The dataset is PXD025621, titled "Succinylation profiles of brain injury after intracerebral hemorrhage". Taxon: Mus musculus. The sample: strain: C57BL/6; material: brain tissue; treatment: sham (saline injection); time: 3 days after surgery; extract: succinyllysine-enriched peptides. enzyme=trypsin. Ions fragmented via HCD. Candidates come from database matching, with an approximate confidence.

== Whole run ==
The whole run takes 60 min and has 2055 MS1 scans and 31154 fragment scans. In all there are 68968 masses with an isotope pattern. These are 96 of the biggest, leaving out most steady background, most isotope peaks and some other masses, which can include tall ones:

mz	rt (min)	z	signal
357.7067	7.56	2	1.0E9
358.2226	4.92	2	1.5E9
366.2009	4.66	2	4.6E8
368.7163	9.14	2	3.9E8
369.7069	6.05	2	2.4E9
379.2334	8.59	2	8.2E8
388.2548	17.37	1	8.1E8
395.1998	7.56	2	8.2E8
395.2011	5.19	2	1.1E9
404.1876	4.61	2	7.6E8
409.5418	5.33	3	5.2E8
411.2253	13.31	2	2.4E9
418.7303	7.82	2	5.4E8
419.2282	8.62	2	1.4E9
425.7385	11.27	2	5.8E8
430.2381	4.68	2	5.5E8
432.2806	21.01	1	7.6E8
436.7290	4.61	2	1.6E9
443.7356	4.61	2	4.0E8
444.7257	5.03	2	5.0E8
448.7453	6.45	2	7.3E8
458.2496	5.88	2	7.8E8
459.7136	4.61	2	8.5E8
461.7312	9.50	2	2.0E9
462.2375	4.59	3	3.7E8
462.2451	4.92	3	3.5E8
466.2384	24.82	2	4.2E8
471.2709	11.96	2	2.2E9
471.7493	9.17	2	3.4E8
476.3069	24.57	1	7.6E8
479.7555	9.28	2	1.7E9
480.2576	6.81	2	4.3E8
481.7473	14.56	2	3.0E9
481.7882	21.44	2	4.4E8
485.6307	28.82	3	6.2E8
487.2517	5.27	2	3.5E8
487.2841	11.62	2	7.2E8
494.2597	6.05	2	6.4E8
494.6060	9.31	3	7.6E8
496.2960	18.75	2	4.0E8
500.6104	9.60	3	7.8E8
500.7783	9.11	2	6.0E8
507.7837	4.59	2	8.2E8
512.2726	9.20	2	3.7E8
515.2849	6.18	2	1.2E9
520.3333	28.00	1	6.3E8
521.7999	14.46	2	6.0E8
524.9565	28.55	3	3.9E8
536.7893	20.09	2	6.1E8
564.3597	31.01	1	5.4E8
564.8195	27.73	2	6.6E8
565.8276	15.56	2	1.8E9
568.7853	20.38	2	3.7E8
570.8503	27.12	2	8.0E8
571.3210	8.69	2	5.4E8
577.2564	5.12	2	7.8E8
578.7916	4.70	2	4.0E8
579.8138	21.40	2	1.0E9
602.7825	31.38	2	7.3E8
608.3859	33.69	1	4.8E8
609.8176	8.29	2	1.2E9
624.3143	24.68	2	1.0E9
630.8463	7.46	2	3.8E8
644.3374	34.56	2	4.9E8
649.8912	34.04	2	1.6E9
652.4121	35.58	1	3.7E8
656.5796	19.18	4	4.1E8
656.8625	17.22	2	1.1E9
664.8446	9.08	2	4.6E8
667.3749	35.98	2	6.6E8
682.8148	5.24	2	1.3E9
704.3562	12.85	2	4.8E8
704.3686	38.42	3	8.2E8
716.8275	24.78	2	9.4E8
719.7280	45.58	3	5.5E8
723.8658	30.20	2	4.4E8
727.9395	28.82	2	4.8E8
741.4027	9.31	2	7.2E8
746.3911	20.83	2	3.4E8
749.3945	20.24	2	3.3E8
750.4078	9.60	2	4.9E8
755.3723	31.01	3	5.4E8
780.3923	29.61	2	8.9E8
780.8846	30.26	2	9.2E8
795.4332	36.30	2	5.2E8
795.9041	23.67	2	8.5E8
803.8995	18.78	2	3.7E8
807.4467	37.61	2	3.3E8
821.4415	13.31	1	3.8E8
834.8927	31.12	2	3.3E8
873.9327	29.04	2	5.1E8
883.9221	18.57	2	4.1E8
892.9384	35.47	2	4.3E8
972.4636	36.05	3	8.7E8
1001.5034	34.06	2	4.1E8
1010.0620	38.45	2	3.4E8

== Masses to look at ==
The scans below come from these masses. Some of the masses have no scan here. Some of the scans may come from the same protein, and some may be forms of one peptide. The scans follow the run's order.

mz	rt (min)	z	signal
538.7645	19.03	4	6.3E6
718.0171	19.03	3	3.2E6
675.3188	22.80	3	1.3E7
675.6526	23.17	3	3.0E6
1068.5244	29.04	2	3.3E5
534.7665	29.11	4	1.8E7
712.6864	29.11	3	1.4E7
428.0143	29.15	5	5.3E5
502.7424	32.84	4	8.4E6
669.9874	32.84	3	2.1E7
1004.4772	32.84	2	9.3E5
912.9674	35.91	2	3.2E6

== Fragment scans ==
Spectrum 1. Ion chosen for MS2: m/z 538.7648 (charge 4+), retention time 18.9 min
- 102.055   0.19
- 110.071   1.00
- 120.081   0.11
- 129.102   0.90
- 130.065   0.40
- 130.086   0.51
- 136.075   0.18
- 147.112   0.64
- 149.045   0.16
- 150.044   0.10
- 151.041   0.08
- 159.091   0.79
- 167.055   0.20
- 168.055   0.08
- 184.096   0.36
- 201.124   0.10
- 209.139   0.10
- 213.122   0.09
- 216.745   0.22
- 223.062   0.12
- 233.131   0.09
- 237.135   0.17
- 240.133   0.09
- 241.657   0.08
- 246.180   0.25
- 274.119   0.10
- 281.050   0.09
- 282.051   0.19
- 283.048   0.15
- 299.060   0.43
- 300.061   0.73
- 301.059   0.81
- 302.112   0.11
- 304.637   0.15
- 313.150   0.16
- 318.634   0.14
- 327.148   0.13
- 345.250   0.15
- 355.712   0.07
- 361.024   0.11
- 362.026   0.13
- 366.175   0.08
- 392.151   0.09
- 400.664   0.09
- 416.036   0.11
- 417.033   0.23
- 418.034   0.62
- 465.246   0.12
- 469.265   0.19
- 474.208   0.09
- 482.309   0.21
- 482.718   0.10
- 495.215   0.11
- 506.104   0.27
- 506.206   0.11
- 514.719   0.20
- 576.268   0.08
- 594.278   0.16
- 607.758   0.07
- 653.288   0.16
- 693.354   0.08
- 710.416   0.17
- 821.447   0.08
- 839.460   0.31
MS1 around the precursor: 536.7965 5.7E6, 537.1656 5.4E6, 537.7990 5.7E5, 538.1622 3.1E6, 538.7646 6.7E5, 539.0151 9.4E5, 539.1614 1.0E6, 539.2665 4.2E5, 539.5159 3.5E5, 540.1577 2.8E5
ID: KEEEHM[Oxidation]IDWVEK[Succinyl]HVVK (99%)
Protein: ATP synthase peripheral stalk subunit b, mitochondrial (Atp5pb, Q9CQQ7)
Explained peaks: 147.112: y1, 246.180: y2, 345.250: y3, 482.309: y4, 241.657: y4²⁺, 710.416: y5, 355.712: y5²⁺, 839.460: y6, 653.288: b5, 327.148: b5²⁺, 400.664: b6²⁺, 514.719: b8²⁺, 607.758: b9²⁺, 129.102: y1-H2O, 130.086: y1-NH3, 821.447: y6-H2O, 240.133: b2-H2O, 318.634: b5-NH3²⁺, 392.151: b6-NH3²⁺, 506.206: b8-NH3²⁺, 465.246: internal K[Succinyl]HV, 495.215: internal EK[Succinyl]H, 102.055: imm. E, 110.071: imm. H, 159.091: imm. W

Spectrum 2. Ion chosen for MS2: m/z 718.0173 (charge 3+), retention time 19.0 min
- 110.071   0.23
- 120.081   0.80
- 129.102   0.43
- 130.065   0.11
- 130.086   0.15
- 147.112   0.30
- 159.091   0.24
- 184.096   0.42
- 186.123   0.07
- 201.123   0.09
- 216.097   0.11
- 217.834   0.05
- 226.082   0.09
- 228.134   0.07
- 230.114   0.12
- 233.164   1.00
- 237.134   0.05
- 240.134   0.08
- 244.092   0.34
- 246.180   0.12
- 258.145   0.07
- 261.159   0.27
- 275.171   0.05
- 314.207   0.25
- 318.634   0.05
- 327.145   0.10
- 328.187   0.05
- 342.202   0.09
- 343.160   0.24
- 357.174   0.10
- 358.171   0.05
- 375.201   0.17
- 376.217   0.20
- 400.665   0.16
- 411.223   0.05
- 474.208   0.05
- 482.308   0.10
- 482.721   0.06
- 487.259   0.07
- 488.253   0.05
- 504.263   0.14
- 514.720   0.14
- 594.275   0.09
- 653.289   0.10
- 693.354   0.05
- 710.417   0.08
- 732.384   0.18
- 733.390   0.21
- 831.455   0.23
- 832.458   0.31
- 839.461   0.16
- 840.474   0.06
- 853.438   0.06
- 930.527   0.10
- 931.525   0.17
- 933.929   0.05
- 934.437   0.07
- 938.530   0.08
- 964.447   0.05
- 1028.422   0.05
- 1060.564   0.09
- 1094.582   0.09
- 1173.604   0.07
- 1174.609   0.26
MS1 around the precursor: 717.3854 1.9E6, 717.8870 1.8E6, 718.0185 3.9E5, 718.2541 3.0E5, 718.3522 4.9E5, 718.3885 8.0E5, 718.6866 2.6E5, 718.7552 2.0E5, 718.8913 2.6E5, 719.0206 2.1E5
The same neutral mass as scan 1, in a different charge state and at about the same time. Shared peaks include scan 1's b5²⁺, b6²⁺, b8²⁺, y1, y2, y4, y5 and y6.
ID: KEEEHM[Oxidation]IDWVEK[Succinyl]HVVK (99%)
Protein: ATP synthase peripheral stalk subunit b, mitochondrial (Atp5pb, Q9CQQ7)
Explained peaks: 147.112: y1, 246.180: y2, 482.308: y4, 710.417: y5, 839.461: y6, 938.530: y7, 258.145: b2, 653.289: b5, 327.145: b5²⁺, 400.665: b6²⁺, 514.720: b8²⁺, 129.102: y1-H2O, 130.086: y1-NH3, 240.134: b2-H2O, 318.634: b5-NH3²⁺, 110.071: imm. H, 159.091: imm. W

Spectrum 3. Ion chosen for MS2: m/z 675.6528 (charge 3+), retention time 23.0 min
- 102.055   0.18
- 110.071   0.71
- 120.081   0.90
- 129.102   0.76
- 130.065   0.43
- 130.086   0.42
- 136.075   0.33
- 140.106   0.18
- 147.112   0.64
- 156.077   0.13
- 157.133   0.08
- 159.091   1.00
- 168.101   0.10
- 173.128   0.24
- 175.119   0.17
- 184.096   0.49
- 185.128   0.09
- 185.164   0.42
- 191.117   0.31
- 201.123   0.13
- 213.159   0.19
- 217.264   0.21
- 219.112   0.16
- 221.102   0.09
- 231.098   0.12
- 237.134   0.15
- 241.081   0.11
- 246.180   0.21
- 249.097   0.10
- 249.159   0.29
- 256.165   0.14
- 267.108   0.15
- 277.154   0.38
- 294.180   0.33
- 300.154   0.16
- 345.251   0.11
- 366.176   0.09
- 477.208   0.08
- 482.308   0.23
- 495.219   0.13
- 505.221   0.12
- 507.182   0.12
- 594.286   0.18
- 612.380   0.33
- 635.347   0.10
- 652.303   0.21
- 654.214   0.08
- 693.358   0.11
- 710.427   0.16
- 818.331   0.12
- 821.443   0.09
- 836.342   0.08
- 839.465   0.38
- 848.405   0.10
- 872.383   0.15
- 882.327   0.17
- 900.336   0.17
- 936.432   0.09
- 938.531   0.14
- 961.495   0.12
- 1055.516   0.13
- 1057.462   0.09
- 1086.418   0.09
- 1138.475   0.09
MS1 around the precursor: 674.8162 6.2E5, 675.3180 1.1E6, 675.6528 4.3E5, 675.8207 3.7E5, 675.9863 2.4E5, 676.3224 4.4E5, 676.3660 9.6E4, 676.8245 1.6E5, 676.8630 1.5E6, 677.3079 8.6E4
ID: EEEHM[Oxidation]IDWVEK[Succinyl]HVVK at M+1 (90%)
Protein: ATP synthase peripheral stalk subunit b, mitochondrial (Atp5pb, Q9CQQ7)
Explained peaks: 147.112: y1, 246.180: y2, 345.251: y3, 173.128: y3²⁺, 482.308: y4, 710.427: y5, 839.465: y6, 938.531: y7, 900.336: b7, 1086.418: b8, 129.102: y1-H2O, 130.086: y1-NH3, 821.443: y6-H2O, 241.081: b2-H2O, 507.182: b4-H2O, 654.214: b5-H2O, 836.342: b7-CH4SO, 882.327: b7-H2O, 102.055: a1, 231.098: a2, 477.208: internal EK[Succinyl]H-H2O, 495.219: internal EK[Succinyl]H, 594.286: internal VEK[Succinyl]H, 110.071: imm. H, 159.091: imm. W

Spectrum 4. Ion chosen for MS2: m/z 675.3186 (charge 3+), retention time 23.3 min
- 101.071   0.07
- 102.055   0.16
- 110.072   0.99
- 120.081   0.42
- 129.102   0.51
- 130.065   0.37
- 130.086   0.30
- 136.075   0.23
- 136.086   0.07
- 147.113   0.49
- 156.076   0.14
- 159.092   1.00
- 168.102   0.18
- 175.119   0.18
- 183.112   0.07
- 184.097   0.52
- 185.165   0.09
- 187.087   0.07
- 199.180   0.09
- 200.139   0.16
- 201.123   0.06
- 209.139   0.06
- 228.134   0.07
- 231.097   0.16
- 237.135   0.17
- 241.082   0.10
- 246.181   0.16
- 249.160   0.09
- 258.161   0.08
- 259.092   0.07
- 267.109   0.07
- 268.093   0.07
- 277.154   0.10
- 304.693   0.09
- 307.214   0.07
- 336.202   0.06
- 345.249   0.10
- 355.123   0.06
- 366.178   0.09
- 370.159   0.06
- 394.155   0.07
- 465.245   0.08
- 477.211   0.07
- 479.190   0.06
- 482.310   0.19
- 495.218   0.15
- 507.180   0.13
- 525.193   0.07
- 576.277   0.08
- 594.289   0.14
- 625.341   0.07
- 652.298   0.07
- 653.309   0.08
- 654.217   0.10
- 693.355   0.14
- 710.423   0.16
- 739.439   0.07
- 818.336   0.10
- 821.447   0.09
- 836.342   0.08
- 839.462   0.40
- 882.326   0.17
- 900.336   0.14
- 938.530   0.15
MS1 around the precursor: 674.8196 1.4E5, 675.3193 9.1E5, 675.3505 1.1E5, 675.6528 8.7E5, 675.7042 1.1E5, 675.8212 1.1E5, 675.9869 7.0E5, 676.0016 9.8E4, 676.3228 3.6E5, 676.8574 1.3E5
Against scan 2, the neutral mass is about 128.10 Da lighter. The peaks in common include that scan's y1, y2, y4, y5, y6 and y7. Moved by the same mass: that scan's b5 to 525.193 (b4 here).
ID: EEEHM[Oxidation]IDWVEK[Succinyl]HVVK (99%)
Protein: ATP synthase peripheral stalk subunit b, mitochondrial (Atp5pb, Q9CQQ7)
Explained peaks: 147.113: y1, 246.181: y2, 345.249: y3, 482.310: y4, 710.423: y5, 839.462: y6, 938.530: y7, 259.092: b2, 525.193: b4, 900.336: b7, 129.102: y1-H2O, 130.086: y1-NH3, 821.447: y6-H2O, 241.082: b2-H2O, 507.180: b4-H2O, 654.217: b5-H2O, 836.342: b7-CH4SO, 882.326: b7-H2O, 102.055: a1, 231.097: a2, 209.139: internal HV-CO, 237.135: internal HV, 267.109: internal EH, 336.202: internal HVV, 366.178: internal K[Succinyl]H, 465.245: internal K[Succinyl]HV, 477.211: internal EK[Succinyl]H-H2O, 495.218: internal EK[Succinyl]H, 594.289: internal VEK[Succinyl]H, 110.072: imm. H, 159.092: imm. W

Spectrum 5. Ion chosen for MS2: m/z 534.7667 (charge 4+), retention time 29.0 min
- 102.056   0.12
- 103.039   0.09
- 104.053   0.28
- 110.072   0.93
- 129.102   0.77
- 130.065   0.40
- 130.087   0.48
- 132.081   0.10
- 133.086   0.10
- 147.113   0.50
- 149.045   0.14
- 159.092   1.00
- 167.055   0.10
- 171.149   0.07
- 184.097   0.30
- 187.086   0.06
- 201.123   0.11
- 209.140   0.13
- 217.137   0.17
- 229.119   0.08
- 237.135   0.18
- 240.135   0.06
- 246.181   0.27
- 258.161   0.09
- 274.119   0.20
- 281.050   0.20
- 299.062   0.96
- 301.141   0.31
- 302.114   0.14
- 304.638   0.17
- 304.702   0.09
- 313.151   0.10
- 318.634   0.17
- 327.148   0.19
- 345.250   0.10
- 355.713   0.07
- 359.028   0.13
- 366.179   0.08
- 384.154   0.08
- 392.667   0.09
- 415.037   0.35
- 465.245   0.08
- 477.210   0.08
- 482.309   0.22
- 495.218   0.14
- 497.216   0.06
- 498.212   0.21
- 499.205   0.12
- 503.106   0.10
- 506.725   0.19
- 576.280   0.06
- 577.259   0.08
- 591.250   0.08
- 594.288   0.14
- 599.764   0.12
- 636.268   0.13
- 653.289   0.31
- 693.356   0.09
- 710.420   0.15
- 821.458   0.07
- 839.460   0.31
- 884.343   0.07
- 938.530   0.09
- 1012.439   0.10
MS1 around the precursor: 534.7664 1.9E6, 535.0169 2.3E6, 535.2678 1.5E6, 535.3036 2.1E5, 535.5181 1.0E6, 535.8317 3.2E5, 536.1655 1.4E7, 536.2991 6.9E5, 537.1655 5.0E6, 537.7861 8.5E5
Relative to scan 2, this peptide measures about 15.99 Da lighter. The peaks in common include scan 2's b5, b5²⁺, y1, y2, y4, y5, y6 and y7. Shifted by that mass, divided by the ion's charge: scan 2's b6²⁺ to 392.667, b8²⁺ to 506.725.
ID: KEEEHMIDWVEK[Succinyl]HVVK (99%)
Protein: ATP synthase peripheral stalk subunit b, mitochondrial (Atp5pb, Q9CQQ7)
Explained peaks: 147.113: y1, 246.181: y2, 345.250: y3, 482.309: y4, 710.420: y5, 355.713: y5²⁺, 839.460: y6, 938.530: y7, 653.289: b5, 327.148: b5²⁺, 392.667: b6²⁺, 1012.439: b8, 506.725: b8²⁺, 599.764: b9²⁺, 129.102: y1-H2O, 130.087: y1-NH3, 821.458: y6-H2O, 240.135: b2-H2O, 499.205: b4-NH3, 636.268: b5-NH3, 318.634: b5-NH3²⁺, 384.154: b6-NH3²⁺, 591.250: b9-NH3²⁺, 201.123: internal ID-CO, 209.140: internal HV-CO, 229.119: internal ID, 237.135: internal HV, 274.119: internal DW-CO, 302.114: internal DW, 366.179: internal K[Succinyl]H, 465.245: internal K[Succinyl]HV, 477.210: internal EK[Succinyl]H-H2O, 495.218: internal EK[Succinyl]H, 497.216: internal HMID, 594.288: internal VEK[Succinyl]H, 102.056: imm. E, 104.053: imm. M, 110.072: imm. H, 159.092: imm. W

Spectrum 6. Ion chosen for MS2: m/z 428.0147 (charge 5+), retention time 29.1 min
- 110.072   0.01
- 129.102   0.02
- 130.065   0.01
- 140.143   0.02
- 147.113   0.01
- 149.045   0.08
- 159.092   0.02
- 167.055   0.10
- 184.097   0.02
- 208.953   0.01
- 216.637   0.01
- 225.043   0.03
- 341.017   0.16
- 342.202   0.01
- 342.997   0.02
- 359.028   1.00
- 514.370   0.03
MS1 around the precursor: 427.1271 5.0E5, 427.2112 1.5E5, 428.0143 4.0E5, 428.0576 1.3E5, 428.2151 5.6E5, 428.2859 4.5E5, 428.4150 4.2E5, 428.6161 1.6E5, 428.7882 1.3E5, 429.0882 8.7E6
ID: K[Succinyl]EEEHMIDWVEKHVVK (40%); or KEEEHMIDWVEK[Succinyl]HVVK (15%)
Protein: ATP synthase peripheral stalk subunit b, mitochondrial (Atp5pb, Q9CQQ7), if the peptide is right
Explained peaks (top candidate): 147.113: y1, 342.202: y8³⁺, 129.102: y1-H2O, 110.072: imm. H, 159.092: imm. W

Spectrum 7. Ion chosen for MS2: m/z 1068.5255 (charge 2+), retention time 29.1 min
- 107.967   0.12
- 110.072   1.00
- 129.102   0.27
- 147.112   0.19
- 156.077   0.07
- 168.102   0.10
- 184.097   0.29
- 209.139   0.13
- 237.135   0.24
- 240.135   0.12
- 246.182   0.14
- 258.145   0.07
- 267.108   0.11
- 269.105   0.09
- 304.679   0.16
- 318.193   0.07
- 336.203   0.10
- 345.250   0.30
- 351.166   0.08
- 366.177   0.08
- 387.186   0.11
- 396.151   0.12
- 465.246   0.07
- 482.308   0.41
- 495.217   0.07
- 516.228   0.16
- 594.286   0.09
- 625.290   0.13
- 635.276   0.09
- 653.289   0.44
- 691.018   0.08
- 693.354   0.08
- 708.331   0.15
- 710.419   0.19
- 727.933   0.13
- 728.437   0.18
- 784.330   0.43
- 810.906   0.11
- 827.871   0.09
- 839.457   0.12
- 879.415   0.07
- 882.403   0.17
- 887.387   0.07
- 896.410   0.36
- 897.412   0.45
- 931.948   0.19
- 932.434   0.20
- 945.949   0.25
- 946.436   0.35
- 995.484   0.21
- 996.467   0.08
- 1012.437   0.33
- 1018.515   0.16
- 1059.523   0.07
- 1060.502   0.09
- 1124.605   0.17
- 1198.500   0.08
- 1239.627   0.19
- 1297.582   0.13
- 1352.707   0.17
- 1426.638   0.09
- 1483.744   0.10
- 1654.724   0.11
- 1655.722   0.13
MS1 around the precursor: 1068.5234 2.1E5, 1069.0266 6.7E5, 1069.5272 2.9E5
The same neutral mass as scan 5, in a different charge state and at about the same time. Recurring here: scan 5's b5, b8, y1, y2, y3, y4, y5 and y6.
ID: KEEEHMIDWVEK[Succinyl]HVVK (99%)
Protein: ATP synthase peripheral stalk subunit b, mitochondrial (Atp5pb, Q9CQQ7)
Explained peaks: 147.112: y1, 246.182: y2, 345.250: y3, 482.308: y4, 710.419: y5, 839.457: y6, 1124.605: y8, 1239.627: y9, 1352.707: y10, 1483.744: y11, 810.906: y12²⁺, 258.145: b2, 387.186: b3, 516.228: b4, 653.289: b5, 784.330: b6, 897.412: b7, 1012.437: b8, 1198.500: b9, 1297.582: b10, 1426.638: b11, 1654.724: b12, 827.871: b12²⁺, 896.410: b13²⁺, 945.949: b14²⁺, 995.484: b15²⁺, 129.102: y1-H2O, 240.135: b2-H2O, 635.276: b5-H2O, 879.415: b7-H2O, 887.387: b13-H2O²⁺, 625.290: a5, 1059.523: precursor-H2O²⁺, 209.139: internal HV-CO, 237.135: internal HV, 267.108: internal EH, 269.105: internal HM, 336.203: internal HVV, 366.177: internal K[Succinyl]H, 396.151: internal EEH, 465.246: internal K[Succinyl]HV, 495.217: internal EK[Succinyl]H, 594.286: internal VEK[Succinyl]H, 110.072: imm. H, 1655.722: b12 iso1

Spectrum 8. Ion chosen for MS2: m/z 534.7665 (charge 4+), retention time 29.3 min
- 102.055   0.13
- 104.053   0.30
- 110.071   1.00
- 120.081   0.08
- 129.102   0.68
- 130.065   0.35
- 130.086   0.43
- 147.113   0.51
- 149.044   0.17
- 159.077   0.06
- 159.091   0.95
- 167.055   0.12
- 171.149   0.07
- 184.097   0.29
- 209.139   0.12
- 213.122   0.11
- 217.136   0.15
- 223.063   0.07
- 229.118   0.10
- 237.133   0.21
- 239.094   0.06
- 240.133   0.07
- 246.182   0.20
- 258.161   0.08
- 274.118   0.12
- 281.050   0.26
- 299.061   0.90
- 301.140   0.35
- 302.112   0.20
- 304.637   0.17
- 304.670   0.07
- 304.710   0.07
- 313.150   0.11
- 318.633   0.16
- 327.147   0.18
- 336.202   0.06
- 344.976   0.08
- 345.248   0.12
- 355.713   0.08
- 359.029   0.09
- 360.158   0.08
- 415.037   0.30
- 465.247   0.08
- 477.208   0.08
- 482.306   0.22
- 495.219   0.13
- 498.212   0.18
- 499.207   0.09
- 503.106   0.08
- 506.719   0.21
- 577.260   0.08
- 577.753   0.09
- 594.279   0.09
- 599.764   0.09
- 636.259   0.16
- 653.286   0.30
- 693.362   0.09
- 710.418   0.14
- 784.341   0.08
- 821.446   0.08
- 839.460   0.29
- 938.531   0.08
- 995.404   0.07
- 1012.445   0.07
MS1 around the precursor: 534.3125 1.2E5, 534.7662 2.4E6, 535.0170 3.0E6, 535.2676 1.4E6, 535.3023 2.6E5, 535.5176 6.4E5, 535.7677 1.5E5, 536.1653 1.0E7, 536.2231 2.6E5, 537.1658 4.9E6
Same neutral mass as scan 7, at another charge and at about the same time. Recurring here: that scan's b5, b8, y1, y2, y3, y4, y5 and y6.
ID: KEEEHMIDWVEK[Succinyl]HVVK (99%)
Protein: ATP synthase peripheral stalk subunit b, mitochondrial (Atp5pb, Q9CQQ7)
Explained peaks: 147.113: y1, 246.182: y2, 345.248: y3, 482.306: y4, 710.418: y5, 355.713: y5²⁺, 839.460: y6, 938.531: y7, 653.286: b5, 327.147: b5²⁺, 1012.445: b8, 506.719: b8²⁺, 599.764: b9²⁺, 129.102: y1-H2O, 130.086: y1-NH3, 821.446: y6-H2O, 240.133: b2-H2O, 498.212: b4-H2O, 499.207: b4-NH3, 636.259: b5-NH3, 318.633: b5-NH3²⁺, 995.404: b8-NH3, 209.139: internal HV-CO, 229.118: internal ID, 237.133: internal HV, 274.118: internal DW-CO, 302.112: internal DW, 336.202: internal HVV, 360.158: internal MID, 465.247: internal K[Succinyl]HV, 477.208: internal EK[Succinyl]H-H2O, 495.219: internal EK[Succinyl]H, 102.055: imm. E, 104.053: imm. M, 110.071: imm. H, 159.091: imm. W

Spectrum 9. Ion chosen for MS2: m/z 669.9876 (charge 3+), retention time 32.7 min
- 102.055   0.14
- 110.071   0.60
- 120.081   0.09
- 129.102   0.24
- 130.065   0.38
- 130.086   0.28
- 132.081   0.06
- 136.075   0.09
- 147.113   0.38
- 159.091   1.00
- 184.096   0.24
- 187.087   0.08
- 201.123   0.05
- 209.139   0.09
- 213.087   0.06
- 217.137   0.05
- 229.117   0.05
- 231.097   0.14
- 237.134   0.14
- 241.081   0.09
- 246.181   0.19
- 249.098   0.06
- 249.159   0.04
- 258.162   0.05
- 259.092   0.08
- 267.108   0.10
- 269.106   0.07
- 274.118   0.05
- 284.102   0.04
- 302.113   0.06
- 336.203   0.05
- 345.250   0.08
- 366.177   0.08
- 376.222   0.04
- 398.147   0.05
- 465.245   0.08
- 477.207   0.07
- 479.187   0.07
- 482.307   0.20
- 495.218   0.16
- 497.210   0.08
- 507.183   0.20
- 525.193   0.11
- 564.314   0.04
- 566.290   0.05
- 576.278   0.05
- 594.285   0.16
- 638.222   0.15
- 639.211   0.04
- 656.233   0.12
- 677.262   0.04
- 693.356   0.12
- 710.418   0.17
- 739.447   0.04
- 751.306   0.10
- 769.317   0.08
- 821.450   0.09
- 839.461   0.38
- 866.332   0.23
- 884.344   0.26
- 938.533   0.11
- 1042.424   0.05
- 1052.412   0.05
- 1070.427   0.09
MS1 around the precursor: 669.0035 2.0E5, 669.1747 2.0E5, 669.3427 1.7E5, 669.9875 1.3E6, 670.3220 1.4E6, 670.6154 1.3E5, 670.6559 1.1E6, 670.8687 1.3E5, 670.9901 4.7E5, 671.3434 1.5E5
Compared with scan 4, the neutral mass is about 15.99 Da lighter. Recurring here: that scan's b4, y1, y2, y3, y4, y5, y6 and y7. Shifted by that mass: scan 4's b7 to 884.344.
ID: EEEHMIDWVEK[Succinyl]HVVK (99%)
Protein: ATP synthase peripheral stalk subunit b, mitochondrial (Atp5pb, Q9CQQ7)
Explained peaks: 147.113: y1, 246.181: y2, 345.250: y3, 482.307: y4, 710.418: y5, 839.461: y6, 938.533: y7, 259.092: b2, 525.193: b4, 656.233: b5, 769.317: b6, 884.344: b7, 1070.427: b8, 129.102: y1-H2O, 130.086: y1-NH3, 821.450: y6-H2O, 241.081: b2-H2O, 507.183: b4-H2O, 638.222: b5-H2O, 751.306: b6-H2O, 866.332: b7-H2O, 1052.412: b8-H2O, 102.055: a1, 231.097: a2, 1042.424: a8, 201.123: internal ID-CO, 209.139: internal HV-CO, 229.117: internal ID, 237.134: internal HV, 249.098: internal EH-H2O, 267.108: internal EH, 269.106: internal HM, 274.118: internal DW-CO, 302.113: internal DW, 336.203: internal HVV, 366.177: internal K[Succinyl]H, 398.147: internal EHM, 465.245: internal K[Succinyl]HV, 477.207: internal EK[Succinyl]H-H2O, 495.218: internal EK[Succinyl]H, 564.314: internal K[Succinyl]HVV, 594.285: internal VEK[Succinyl]H, 110.071: imm. H, 159.091: imm. W

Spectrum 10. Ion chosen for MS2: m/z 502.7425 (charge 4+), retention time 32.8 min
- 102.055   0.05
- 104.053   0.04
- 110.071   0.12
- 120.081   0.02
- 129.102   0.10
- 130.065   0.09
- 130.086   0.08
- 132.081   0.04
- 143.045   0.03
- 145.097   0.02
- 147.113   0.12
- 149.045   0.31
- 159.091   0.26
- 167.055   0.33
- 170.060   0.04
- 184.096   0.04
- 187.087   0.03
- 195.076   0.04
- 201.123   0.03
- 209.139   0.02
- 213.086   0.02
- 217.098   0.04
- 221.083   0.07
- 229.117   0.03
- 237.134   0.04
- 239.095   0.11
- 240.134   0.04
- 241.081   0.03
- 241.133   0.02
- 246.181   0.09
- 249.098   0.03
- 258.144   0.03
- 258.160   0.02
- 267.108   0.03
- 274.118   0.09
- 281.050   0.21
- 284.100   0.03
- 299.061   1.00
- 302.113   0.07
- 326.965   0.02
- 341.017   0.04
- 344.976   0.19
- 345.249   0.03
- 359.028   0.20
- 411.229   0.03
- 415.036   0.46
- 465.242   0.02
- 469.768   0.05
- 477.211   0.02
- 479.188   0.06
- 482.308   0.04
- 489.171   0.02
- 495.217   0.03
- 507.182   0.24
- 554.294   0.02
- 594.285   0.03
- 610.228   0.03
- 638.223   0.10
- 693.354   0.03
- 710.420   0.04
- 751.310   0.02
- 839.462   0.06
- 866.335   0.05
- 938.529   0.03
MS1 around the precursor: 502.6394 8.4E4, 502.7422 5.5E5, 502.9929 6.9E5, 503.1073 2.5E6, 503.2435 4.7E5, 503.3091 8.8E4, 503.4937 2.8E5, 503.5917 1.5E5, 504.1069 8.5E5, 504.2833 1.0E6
Same neutral mass as scan 9, in a different charge state and at about the same time. Recurring here: scan 9's y1, y2, y3, y4, y5, y6 and y7.
ID: EEEHMIDWVEK[Succinyl]HVVK (99%)
Protein: ATP synthase peripheral stalk subunit b, mitochondrial (Atp5pb, Q9CQQ7)
Explained peaks: 147.113: y1, 246.181: y2, 345.249: y3, 482.308: y4, 710.420: y5, 839.462: y6, 938.529: y7, 469.768: y7²⁺, 129.102: y1-H2O, 130.086: y1-NH3, 411.229: y6-H2O²⁺, 554.294: y8-NH3²⁺, 241.081: b2-H2O, 507.182: b4-H2O, 638.223: b5-H2O, 751.310: b6-H2O, 866.335: b7-H2O, 102.055: a1, 465.242: internal K[Succinyl]HV, 477.211: internal EK[Succinyl]H-H2O, 495.217: internal EK[Succinyl]H, 594.285: internal VEK[Succinyl]H, 104.053: imm. M, 110.071: imm. H, 159.091: imm. W

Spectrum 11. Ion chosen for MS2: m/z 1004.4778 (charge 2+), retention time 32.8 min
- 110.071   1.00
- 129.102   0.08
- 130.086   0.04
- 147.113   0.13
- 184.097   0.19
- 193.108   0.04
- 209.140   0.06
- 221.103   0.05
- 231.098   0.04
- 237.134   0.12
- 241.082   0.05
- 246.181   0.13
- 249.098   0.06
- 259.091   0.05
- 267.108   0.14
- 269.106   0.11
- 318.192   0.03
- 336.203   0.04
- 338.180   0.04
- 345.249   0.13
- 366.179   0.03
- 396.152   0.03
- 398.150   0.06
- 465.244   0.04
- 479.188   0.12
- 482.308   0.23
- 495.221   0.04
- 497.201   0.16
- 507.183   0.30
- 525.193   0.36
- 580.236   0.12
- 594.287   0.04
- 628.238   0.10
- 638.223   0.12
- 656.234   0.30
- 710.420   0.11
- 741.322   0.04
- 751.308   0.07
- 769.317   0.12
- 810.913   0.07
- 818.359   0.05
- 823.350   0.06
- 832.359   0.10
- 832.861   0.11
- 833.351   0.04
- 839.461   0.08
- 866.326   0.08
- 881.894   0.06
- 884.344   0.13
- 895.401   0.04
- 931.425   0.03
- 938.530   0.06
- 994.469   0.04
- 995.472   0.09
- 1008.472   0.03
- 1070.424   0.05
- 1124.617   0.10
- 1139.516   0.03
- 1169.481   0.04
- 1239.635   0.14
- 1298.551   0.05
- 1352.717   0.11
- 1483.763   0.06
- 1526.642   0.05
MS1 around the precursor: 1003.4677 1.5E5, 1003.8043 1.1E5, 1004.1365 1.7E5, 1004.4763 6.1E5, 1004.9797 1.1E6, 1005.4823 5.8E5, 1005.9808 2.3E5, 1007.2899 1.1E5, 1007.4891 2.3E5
The same neutral mass as scan 9, at another charge and at about the same time. Shared peaks include that scan's b8, y1, y2, y3, y4, y5, y6 and y7.
ID: EEEHMIDWVEK[Succinyl]HVVK (99%)
Protein: ATP synthase peripheral stalk subunit b, mitochondrial (Atp5pb, Q9CQQ7)
Explained peaks: 147.113: y1, 246.181: y2, 345.249: y3, 482.308: y4, 710.420: y5, 839.461: y6, 938.530: y7, 1124.617: y8, 1239.635: y9, 1352.717: y10, 1483.763: y11, 810.913: y12²⁺, 259.091: b2, 525.193: b4, 656.234: b5, 769.317: b6, 884.344: b7, 1070.424: b8, 1526.642: b11, 832.359: b12²⁺, 881.894: b13²⁺, 931.425: b14²⁺, 129.102: y1-H2O, 130.086: y1-NH3, 241.082: b2-H2O, 507.183: b4-H2O, 638.223: b5-H2O, 751.308: b6-H2O, 866.326: b7-H2O, 823.350: b12-H2O²⁺, 231.098: a2, 497.201: a4, 628.238: a5, 741.322: a6, 995.472: precursor-H2O²⁺, 209.140: internal HV-CO, 237.134: internal HV, 249.098: internal EH-H2O, 267.108: internal EH, 269.106: internal HM, 336.203: internal HVV, 338.180: internal K[Succinyl]H-CO, 366.179: internal K[Succinyl]H, 396.152: internal EEH, 398.150: internal EHM, 465.244: internal K[Succinyl]HV, 495.221: internal EK[Succinyl]H, 594.287: internal VEK[Succinyl]H, 110.071: imm. H, 832.861: b12²⁺ iso1

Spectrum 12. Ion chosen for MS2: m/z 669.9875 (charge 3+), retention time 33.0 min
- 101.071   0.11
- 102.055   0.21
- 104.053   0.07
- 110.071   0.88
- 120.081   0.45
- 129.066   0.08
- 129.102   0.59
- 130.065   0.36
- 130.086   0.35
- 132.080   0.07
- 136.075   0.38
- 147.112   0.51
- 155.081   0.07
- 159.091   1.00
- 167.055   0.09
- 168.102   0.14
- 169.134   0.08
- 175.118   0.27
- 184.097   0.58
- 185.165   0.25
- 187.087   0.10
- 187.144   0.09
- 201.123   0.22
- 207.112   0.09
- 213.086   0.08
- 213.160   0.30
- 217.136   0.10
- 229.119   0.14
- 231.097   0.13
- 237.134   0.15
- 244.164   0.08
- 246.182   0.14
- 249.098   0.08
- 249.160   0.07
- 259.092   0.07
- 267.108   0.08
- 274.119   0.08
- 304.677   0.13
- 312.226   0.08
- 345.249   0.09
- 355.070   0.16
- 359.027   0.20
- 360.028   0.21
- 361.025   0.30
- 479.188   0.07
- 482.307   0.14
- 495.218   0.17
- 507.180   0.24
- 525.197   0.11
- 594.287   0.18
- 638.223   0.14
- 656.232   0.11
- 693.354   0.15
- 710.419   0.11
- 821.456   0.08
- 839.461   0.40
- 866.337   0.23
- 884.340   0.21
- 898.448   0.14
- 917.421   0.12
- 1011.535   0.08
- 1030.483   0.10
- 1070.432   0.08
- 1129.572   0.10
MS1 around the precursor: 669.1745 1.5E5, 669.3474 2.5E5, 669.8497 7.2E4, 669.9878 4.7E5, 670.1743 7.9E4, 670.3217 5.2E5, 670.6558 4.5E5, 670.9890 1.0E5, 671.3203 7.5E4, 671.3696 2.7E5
Same neutral mass as scan 10, in a different charge state and at about the same time. The peaks in common include that scan's y1, y2, y3, y4, y5 and y6.
ID: EEEHMIDWVEK[Succinyl]HVVK (99%)
Protein: ATP synthase peripheral stalk subunit b, mitochondrial (Atp5pb, Q9CQQ7)
Explained peaks: 147.112: y1, 246.182: y2, 345.249: y3, 482.307: y4, 710.419: y5, 839.461: y6, 259.092: b2, 525.197: b4, 656.232: b5, 884.340: b7, 1070.432: b8, 129.102: y1-H2O, 130.086: y1-NH3, 821.456: y6-H2O, 507.180: b4-H2O, 638.223: b5-H2O, 866.337: b7-H2O, 102.055: a1, 231.097: a2, 201.123: internal ID-CO, 229.119: internal ID, 237.134: internal HV, 249.098: internal EH-H2O, 267.108: internal EH, 495.218: internal EK[Succinyl]H, 594.287: internal VEK[Succinyl]H, 104.053: imm. M, 110.071: imm. H, 159.091: imm. W

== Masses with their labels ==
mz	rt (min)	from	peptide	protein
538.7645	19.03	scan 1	KEEEHM[Oxidation]IDWVEK[Succinyl]HVVK	Atp5pb
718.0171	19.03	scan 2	KEEEHM[Oxidation]IDWVEK[Succinyl]HVVK	Atp5pb
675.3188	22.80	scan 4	EEEHM[Oxidation]IDWVEK[Succinyl]HVVK	Atp5pb
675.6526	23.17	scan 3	EEEHM[Oxidation]IDWVEK[Succinyl]HVVK at M+1	Atp5pb
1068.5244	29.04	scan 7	KEEEHMIDWVEK[Succinyl]HVVK	Atp5pb
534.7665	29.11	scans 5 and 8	KEEEHMIDWVEK[Succinyl]HVVK	Atp5pb
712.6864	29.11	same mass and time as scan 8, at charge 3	KEEEHMIDWVEK[Succinyl]HVVK	Atp5pb
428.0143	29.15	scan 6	K[Succinyl]EEEHMIDWVEKHVVK (only a guess)	Atp5pb, if the peptide is right
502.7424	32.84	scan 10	EEEHMIDWVEK[Succinyl]HVVK	Atp5pb
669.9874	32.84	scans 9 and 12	EEEHMIDWVEK[Succinyl]HVVK	Atp5pb
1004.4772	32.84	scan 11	EEEHMIDWVEK[Succinyl]HVVK	Atp5pb
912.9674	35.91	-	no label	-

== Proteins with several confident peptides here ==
- Scans 1, 2, 3, 4, 5, 7, 8, 9, 10, 11 and 12: 2 peptides of ATP synthase peripheral stalk subunit b, mitochondrial (Atp5pb, Q9CQQ7). These scans cover residues 210-225 of its 256 residues. Scan 6 may belong here too.